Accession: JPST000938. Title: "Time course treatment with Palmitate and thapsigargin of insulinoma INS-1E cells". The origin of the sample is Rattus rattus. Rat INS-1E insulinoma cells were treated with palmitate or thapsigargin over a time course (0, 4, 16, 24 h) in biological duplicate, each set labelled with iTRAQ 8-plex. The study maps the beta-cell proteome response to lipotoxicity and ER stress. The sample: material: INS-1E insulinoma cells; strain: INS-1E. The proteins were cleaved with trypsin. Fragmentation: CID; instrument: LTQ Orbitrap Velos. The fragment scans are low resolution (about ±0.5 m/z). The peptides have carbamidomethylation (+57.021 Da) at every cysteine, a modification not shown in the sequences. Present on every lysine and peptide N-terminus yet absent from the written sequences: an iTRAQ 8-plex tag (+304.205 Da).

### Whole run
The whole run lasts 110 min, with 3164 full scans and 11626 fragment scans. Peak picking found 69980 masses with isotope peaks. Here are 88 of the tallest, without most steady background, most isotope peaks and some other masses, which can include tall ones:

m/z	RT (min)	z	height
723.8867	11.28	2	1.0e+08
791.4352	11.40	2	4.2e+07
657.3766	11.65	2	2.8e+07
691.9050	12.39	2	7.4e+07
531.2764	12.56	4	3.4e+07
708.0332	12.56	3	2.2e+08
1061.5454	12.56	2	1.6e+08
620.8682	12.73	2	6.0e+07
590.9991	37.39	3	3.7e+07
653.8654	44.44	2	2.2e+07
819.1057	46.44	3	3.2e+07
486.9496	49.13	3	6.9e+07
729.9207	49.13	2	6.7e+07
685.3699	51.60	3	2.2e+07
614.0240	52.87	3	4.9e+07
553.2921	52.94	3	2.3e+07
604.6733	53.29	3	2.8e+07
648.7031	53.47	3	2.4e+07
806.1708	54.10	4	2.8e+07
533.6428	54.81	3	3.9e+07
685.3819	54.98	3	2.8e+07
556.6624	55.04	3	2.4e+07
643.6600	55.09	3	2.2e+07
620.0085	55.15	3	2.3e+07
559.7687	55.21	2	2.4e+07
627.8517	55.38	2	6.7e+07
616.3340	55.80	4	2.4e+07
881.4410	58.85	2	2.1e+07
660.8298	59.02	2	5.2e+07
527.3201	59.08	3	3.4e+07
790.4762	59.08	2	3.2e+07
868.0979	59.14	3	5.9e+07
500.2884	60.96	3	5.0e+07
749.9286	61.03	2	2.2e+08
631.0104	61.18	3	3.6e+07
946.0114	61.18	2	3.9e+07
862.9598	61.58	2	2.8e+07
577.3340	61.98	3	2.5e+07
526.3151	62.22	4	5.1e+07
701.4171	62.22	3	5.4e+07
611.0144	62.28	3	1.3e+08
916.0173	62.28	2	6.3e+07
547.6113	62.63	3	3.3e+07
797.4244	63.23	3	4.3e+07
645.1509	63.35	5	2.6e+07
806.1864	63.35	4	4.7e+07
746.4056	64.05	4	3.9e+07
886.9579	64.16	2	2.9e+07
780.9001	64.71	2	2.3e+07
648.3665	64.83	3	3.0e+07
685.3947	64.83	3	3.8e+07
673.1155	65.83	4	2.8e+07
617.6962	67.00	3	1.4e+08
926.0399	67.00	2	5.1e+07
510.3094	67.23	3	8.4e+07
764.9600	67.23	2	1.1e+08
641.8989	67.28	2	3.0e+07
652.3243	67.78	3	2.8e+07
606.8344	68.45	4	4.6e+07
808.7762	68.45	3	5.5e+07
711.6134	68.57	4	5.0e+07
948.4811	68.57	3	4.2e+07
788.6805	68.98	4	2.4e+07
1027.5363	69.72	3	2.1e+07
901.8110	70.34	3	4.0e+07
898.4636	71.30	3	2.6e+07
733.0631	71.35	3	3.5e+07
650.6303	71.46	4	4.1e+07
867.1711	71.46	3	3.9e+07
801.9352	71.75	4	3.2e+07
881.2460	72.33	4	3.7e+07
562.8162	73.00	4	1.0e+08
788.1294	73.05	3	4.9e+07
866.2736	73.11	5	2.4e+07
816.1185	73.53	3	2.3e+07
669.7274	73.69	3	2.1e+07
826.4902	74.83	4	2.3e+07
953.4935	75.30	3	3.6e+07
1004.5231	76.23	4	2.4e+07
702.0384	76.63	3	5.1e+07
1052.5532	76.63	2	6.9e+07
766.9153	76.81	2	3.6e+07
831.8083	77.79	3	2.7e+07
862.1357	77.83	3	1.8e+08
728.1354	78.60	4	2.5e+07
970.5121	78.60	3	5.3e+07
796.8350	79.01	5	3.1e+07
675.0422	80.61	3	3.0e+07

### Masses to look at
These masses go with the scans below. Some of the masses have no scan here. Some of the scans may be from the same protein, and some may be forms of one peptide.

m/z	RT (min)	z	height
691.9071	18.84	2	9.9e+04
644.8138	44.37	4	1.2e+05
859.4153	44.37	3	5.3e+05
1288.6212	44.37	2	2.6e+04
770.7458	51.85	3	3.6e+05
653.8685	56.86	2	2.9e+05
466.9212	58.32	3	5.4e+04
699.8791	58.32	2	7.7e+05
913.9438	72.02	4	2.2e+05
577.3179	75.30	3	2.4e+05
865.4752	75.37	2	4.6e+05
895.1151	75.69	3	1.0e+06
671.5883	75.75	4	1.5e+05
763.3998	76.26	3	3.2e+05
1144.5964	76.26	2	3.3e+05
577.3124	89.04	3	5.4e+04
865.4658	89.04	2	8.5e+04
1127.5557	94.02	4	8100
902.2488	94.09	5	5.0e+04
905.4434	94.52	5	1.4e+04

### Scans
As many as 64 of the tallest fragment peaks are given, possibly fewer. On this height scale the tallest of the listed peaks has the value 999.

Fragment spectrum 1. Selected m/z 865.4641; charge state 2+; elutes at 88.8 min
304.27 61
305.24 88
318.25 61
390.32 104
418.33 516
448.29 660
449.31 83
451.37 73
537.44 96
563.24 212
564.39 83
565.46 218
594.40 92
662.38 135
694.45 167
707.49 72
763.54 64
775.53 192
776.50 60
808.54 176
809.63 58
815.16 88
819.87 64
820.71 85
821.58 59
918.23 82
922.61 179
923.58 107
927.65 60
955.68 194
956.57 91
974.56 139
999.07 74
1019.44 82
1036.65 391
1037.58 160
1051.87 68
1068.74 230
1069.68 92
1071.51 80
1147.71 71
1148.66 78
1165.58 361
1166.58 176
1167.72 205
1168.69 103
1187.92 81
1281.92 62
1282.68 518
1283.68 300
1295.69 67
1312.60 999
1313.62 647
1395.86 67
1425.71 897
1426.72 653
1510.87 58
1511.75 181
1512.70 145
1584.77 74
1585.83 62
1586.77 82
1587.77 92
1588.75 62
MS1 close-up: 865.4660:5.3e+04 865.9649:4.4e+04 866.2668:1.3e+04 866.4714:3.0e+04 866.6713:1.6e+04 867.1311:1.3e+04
Possible sequences:
1) LFENFLVDICR | very strong
Peak annotations: y3 = 448.29, y4 = 563.24, y5 = 662.38, y6 = 775.53, y7 = 922.61, y8 = 1036.65, y9 = 1165.58, y10 = 1312.60, b1 = 418.33, b2 = 565.46, b3 = 694.45, b4 = 808.54, b5 = 955.68, b6 = 1068.74, b7 = 1167.72, b8 = 1282.68, b9 = 1395.86, y2-NH3 = 318.25, y9-H2O = 1147.71, y9-NH3 = 1148.66, y10-NH3 = 1295.69, a1 = 390.32, a2 = 537.44, a5 = 927.65, y3 13C = 449.31, y4 13C = 564.39, y6 13C = 776.50, b4 13C = 809.63, y7 13C = 923.58, b5 13C = 956.57, y8 13C = 1037.58, b6 13C = 1069.68, y9 13C = 1166.58, b7 13C = 1168.69, b8 13C = 1283.68, y10 13C = 1313.62

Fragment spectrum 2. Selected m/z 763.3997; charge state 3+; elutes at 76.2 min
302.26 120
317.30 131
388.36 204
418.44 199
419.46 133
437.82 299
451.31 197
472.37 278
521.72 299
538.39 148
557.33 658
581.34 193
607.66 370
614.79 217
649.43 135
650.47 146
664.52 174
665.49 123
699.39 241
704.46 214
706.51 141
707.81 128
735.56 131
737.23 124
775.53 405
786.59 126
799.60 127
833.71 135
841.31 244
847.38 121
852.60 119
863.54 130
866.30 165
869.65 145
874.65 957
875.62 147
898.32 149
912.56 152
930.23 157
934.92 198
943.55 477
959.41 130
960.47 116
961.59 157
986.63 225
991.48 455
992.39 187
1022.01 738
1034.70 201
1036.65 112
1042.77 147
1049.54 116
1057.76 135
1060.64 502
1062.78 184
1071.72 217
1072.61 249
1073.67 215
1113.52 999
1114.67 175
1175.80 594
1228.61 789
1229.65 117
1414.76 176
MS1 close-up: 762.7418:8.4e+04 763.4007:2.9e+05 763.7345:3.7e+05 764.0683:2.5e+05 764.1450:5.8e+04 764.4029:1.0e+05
Possible sequences:
1) SIQAAVSVDPFYEM(ox)LAAR | very strong
Peak annotations: y3 = 317.30, y6 = 706.51, y9 = 1113.52, y9++ = 557.33, y10 = 1228.61, y10++ = 614.79, y11++ = 664.52, y12 = 1414.76, y12++ = 707.81, b4 = 704.46, b5 = 775.53, b6 = 874.65, b7 = 961.59, b8 = 1060.64, b9 = 1175.80, b14++ = 930.23, b15++ = 986.63, b16++ = 1022.01, b17++ = 1057.76, b7-H2O = 943.55, b6 13C = 875.62, y9 13C = 1114.67, y10 13C = 1229.65

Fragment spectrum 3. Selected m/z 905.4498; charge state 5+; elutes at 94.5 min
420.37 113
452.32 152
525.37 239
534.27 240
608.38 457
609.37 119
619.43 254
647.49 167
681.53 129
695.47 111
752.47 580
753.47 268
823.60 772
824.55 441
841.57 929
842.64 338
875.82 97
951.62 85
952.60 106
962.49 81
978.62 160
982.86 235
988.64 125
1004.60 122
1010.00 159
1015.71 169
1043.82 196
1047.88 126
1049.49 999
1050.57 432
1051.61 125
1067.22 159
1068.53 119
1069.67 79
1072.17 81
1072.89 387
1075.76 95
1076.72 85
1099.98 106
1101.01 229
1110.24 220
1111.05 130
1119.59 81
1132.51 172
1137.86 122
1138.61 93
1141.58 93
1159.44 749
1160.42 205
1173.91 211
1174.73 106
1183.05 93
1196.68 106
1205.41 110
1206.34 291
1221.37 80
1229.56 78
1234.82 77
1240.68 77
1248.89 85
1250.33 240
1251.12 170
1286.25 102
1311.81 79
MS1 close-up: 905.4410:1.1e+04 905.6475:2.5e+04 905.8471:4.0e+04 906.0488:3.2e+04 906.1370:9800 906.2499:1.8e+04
Possible sequences: unassigned

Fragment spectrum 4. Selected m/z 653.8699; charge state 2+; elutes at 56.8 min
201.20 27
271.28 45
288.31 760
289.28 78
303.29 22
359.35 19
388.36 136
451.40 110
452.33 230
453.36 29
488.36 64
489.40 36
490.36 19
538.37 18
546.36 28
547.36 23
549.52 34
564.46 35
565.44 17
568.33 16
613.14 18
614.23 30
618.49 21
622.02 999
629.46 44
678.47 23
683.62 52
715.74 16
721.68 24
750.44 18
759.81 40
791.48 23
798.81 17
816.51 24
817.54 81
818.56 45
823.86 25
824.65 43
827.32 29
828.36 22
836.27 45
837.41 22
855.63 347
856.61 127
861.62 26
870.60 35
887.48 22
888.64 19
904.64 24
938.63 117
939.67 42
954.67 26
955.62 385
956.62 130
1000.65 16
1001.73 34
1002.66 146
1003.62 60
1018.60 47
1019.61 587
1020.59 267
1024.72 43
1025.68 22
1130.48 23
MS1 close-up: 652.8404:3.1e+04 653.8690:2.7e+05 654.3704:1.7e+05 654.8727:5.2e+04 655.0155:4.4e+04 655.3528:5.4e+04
Possible sequences:
1) M(ox)PELIDIR | very strong
Peak annotations: y2 = 288.31, y5 = 629.46, y7 = 855.63, b1 = 452.33, b3 = 678.47, b4 = 791.48, b5 = 904.64, b6 = 1019.61, y2-NH3 = 271.28, b6-H2O = 1001.73, b1 13C = 453.36, y7 13C = 856.61, b6 13C = 1020.59

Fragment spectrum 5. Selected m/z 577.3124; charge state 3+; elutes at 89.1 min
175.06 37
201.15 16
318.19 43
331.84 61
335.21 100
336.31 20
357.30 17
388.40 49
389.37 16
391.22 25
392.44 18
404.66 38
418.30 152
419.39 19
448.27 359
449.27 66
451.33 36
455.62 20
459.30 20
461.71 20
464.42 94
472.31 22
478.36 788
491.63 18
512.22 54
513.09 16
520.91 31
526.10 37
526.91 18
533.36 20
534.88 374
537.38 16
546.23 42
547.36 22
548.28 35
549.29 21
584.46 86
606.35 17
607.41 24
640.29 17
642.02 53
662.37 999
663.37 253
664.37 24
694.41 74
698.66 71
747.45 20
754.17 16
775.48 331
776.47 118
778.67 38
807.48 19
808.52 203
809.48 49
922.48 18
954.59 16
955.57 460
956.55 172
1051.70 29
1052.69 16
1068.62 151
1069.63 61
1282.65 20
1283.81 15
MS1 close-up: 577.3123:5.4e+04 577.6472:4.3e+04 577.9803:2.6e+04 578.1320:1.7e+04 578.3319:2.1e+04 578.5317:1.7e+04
The same neutral mass as scan 1, at another charge and at about the same time. Recurring here: that scan's b3, b4, b5, b6, y3, y5, y6 and y7.
Possible sequences:
1) LFENFLVDICR | very strong
Peak annotations: y1 = 175.06, y2 = 335.21, y3 = 448.27, y5 = 662.37, y5++ = 331.84, y6 = 775.48, y6++ = 388.40, y7 = 922.48, y7++ = 461.71, b1 = 418.30, b3 = 694.41, b4 = 808.52, b5 = 955.57, b5++ = 478.36, b6 = 1068.62, b6++ = 534.88, b7++ = 584.46, b8++ = 642.02, b9++ = 698.66, b10++ = 778.67, y2-NH3 = 318.19, y4-NH3 = 546.23, b6-NH3 = 1051.70, b1 13C = 419.39, y3 13C = 449.27, y5 13C = 663.37, y6 13C = 776.47, b4 13C = 809.48, b5 13C = 956.55, b6-NH3 13C = 1052.69, b6 13C = 1069.63

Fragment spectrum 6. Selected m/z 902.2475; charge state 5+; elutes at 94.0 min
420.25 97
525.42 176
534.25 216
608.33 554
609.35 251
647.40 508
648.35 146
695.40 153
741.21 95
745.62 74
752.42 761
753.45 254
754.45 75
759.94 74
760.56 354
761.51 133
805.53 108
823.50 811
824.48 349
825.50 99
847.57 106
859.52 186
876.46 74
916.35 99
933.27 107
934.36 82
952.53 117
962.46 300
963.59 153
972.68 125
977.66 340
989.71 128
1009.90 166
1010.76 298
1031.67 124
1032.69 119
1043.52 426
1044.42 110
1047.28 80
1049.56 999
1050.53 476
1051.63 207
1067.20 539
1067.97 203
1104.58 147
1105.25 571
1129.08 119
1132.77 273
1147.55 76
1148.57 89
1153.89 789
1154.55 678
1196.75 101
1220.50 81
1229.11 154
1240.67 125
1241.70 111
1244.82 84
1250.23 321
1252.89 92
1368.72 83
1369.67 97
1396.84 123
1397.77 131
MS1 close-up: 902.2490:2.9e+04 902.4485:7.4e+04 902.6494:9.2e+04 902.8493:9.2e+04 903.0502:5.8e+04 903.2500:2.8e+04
Possible sequences:
1) DNIISDYDQIIDYVERTFTGEHVVALM(ox)PEAGSPQHAR | very strong
Peak annotations: y5 = 608.33, y6 = 695.40, y7 = 752.42, y8 = 823.50, y9 = 952.53, y10 = 1049.56, y10++ = 525.42, y28+++ = 1047.28, y33+++ = 1250.23, b1 = 420.25, b2 = 534.25, b3 = 647.40, b4 = 760.56, b5 = 847.57, b6 = 962.46, b8 = 1240.67, b9 = 1368.72, b16++ = 1129.08, b21++ = 1396.84, b24+++ = 1043.52, b27+++ = 1153.89, y5 13C = 609.35, b3 13C = 648.35, y7 13C = 753.45, b4 13C = 761.51, y8 13C = 824.48, b6 13C = 963.59, y10 13C = 1050.53, b8 13C = 1241.70

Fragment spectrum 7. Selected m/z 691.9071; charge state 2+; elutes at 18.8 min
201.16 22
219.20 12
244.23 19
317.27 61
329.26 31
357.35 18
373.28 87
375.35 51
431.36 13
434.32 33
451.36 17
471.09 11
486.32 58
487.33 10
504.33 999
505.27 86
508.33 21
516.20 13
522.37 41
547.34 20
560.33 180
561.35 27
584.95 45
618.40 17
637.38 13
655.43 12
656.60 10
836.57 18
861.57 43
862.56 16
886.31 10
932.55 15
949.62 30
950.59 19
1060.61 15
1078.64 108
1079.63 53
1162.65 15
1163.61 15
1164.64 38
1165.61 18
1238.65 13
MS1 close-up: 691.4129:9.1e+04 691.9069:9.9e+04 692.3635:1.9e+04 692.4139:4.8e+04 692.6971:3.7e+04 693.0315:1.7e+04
Possible sequences:
1) ELAQDAK | strong
Peak annotations: y1 = 451.36, y2 = 522.37, y6 = 949.62, b2 = 547.34, b5 = 861.57, y2-H2O = 504.33, y2-H2O 13C = 505.27, b5 13C = 862.56, y6 13C = 950.59

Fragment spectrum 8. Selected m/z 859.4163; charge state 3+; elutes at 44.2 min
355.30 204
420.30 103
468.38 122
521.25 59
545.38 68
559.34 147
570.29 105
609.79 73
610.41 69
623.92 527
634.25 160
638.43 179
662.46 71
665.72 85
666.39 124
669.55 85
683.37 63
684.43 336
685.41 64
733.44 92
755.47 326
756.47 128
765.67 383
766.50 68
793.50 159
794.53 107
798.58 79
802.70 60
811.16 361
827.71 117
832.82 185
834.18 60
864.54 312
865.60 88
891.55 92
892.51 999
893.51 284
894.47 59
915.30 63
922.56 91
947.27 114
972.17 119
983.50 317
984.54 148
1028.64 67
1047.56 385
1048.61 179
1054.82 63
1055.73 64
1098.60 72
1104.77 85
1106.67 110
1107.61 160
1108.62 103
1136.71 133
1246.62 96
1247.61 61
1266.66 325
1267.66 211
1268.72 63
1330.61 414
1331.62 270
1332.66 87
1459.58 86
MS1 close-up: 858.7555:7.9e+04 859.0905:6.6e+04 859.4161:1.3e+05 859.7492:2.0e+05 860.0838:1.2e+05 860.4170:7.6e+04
Possible sequences:
1) YSEAHPQEPADGQEVLQAM(ox)R | very strong
Peak annotations: y4 = 521.25, y5 = 634.25, y6 = 733.44, y9 = 1047.56, y12 = 1330.61, y12++ = 665.72, y13 = 1459.58, y17++ = 947.27, b1 = 468.38, b3 = 684.43, b4 = 755.47, b5 = 892.51, b7++ = 559.34, b8 = 1246.62, b8++ = 623.92, b11++ = 765.67, b14++ = 922.56, b15++ = 972.17, b16++ = 1028.64, a5 = 864.54, b3 13C = 685.41, b4 13C = 756.47, b5 13C = 893.51, y9 13C = 1048.61, b8 13C = 1247.61, y12 13C = 1331.62

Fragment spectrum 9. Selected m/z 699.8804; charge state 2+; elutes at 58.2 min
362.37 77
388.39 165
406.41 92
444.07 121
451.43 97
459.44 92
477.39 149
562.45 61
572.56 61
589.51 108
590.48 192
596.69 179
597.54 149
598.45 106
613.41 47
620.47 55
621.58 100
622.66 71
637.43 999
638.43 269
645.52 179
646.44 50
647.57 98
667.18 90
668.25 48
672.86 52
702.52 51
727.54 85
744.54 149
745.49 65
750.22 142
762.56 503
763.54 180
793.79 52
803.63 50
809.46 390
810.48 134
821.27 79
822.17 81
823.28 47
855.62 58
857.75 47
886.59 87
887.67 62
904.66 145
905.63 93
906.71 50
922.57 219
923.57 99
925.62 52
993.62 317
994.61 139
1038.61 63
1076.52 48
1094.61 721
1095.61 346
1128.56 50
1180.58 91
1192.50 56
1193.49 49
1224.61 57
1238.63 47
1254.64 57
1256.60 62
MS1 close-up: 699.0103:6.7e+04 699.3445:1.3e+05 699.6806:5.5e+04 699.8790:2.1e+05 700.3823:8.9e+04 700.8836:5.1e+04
Possible sequences:
1) TAIGDYLGER | very strong
Peak annotations: y5 = 637.43, y7 = 809.46, y8 = 922.57, y9 = 993.62, b1 = 406.41, b2 = 477.39, b3 = 590.48, b4 = 647.57, b5 = 762.56, b6 = 925.62, b7 = 1038.61, b9 = 1224.61, y5-NH3 = 620.47, b2-H2O = 459.44, b3-H2O = 572.56, b5-H2O = 744.54, a3 = 562.45, y5 13C = 638.43, b5-H2O 13C = 745.49, b5 13C = 763.54, y7 13C = 810.48, y8 13C = 923.57, y9 13C = 994.61

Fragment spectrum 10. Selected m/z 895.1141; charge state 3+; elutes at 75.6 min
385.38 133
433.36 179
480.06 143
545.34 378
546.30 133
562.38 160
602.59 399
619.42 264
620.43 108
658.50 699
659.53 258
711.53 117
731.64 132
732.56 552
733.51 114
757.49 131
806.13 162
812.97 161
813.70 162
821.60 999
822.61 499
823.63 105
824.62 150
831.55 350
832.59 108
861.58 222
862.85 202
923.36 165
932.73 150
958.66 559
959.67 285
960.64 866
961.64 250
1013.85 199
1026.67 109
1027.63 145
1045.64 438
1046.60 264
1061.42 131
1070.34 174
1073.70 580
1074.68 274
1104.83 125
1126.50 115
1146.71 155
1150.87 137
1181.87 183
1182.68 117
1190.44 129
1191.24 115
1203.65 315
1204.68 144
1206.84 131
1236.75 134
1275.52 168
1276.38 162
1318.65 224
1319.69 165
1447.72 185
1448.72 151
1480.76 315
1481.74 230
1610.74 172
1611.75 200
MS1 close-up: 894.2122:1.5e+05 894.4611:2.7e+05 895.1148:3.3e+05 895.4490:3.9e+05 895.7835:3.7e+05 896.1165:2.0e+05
Possible sequences:
1) QEGIVEIYEDGTSHYLCLPR | very strong
Peak annotations: y3 = 385.38, y4 = 545.34, y5 = 658.50, y6 = 821.60, y7 = 958.66, y7++ = 480.06, y8 = 1045.64, y9 = 1146.71, y10 = 1203.65, y10++ = 602.59, y11 = 1318.65, y12 = 1447.72, y13 = 1610.74, y13++ = 806.13, y19++ = 1126.50, b1 = 433.36, b2 = 562.38, b3 = 619.42, b4 = 732.56, b5 = 831.55, b6 = 960.64, b7 = 1073.70, b8 = 1236.75, b10 = 1480.76, b15++ = 1013.85, b16++ = 1070.34, b18++ = 1206.84, y8-H2O = 1027.63, y4 13C = 546.30, b3 13C = 620.43, y5 13C = 659.53, b4 13C = 733.51, y6 13C = 822.61, b5 13C = 832.59, y7 13C = 959.67, b6 13C = 961.64, y8 13C = 1046.60, b7 13C = 1074.68, y10 13C = 1204.68, y11 13C = 1319.69, y12 13C = 1448.72, b10 13C = 1481.74, y13 13C = 1611.75

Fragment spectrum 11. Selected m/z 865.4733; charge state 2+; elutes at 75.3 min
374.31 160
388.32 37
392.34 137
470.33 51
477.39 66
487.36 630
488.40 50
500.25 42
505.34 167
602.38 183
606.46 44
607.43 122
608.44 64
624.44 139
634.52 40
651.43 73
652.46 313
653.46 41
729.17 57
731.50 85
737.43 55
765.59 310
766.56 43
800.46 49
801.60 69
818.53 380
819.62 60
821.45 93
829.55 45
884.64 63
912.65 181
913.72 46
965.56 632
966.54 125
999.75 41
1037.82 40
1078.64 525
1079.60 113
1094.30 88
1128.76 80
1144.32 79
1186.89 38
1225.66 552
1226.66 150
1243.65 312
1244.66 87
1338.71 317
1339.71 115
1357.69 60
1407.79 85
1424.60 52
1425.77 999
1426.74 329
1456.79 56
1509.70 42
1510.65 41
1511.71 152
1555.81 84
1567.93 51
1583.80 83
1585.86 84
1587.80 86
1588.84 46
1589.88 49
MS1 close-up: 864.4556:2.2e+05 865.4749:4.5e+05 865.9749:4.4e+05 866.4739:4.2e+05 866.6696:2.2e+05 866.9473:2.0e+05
Possible sequences:
1) SLFLFSEDNVVR | very strong
Peak annotations: y4 = 487.36, y5 = 602.38, y6 = 731.50, y7 = 818.53, y8 = 965.56, y9 = 1078.64, y10 = 1225.66, y11 = 1338.71, b1 = 392.34, b2 = 505.34, b3 = 652.46, b4 = 765.59, b5 = 912.65, b6 = 999.75, b7 = 1128.76, b8 = 1243.65, b9 = 1357.69, b10 = 1456.79, b11 = 1555.81, y4-NH3 = 470.33, y7-H2O = 800.46, b3-H2O = 634.52, a2 = 477.39, a3 = 624.44, a5 = 884.64, b3 13C = 653.46, b4 13C = 766.56, y7 13C = 819.62, b5 13C = 913.72, y8 13C = 966.54, y9 13C = 1079.60, y10 13C = 1226.66, b8 13C = 1244.66

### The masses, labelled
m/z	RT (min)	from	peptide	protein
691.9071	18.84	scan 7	ELAQDAK	Itpr1
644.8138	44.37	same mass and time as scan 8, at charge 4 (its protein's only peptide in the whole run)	YSEAHPQEPADGQEVLQAM(ox)R	Qsox1 (rests on one peptide)
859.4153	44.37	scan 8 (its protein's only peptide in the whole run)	YSEAHPQEPADGQEVLQAM(ox)R	Qsox1 (rests on one peptide)
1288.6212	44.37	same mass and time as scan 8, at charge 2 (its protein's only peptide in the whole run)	YSEAHPQEPADGQEVLQAM(ox)R	Qsox1 (rests on one peptide)
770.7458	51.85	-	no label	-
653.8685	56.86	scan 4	M(ox)PELIDIR	Acsl1
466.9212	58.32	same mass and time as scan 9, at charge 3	TAIGDYLGER	Cyth2 (or a close relative)
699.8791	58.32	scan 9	TAIGDYLGER	Cyth2 (or a close relative)
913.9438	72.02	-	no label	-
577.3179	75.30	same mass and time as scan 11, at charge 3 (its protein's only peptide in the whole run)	SLFLFSEDNVVR	Cacna1a (rests on one peptide)
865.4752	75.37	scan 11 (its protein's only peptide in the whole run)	SLFLFSEDNVVR	Cacna1a (rests on one peptide)
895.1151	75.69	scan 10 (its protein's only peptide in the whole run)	QEGIVEIYEDGTSHYLCLPR	Mylk (rests on one peptide)
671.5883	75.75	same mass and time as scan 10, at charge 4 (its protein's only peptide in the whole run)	QEGIVEIYEDGTSHYLCLPR	Mylk (rests on one peptide)
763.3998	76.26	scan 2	SIQAAVSVDPFYEM(ox)LAAR	Cyth2
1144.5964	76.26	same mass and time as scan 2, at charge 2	SIQAAVSVDPFYEM(ox)LAAR	Cyth2
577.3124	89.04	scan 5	LFENFLVDICR	Itpr1
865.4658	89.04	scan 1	LFENFLVDICR	Itpr1
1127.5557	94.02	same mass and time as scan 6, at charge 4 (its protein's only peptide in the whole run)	DNIISDYDQIIDYVERTFTGEHVVALM(ox)PEAGSPQHAR	Gdap1l1 (rests on one peptide)
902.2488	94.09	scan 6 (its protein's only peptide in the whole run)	DNIISDYDQIIDYVERTFTGEHVVALM(ox)PEAGSPQHAR	Gdap1l1 (rests on one peptide)
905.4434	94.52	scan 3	no label	-

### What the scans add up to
- Scans 1, 5 and 7: 2 peptides of Inositol 1,4,5-trisphosphate-gated calcium channel ITPR1 (Itpr1, P29994, Rattus norvegicus). These scans cover residues 714-720 and 1450-1460 of its 2750 residues.
- Scans 2 and 9: 2 peptides of Cytohesin-2 (Cyth2, P63035, Rattus norvegicus). These scans cover residues 109-118 and 370-387 of its 400 residues. 1 of the peptides could also come from a close relative.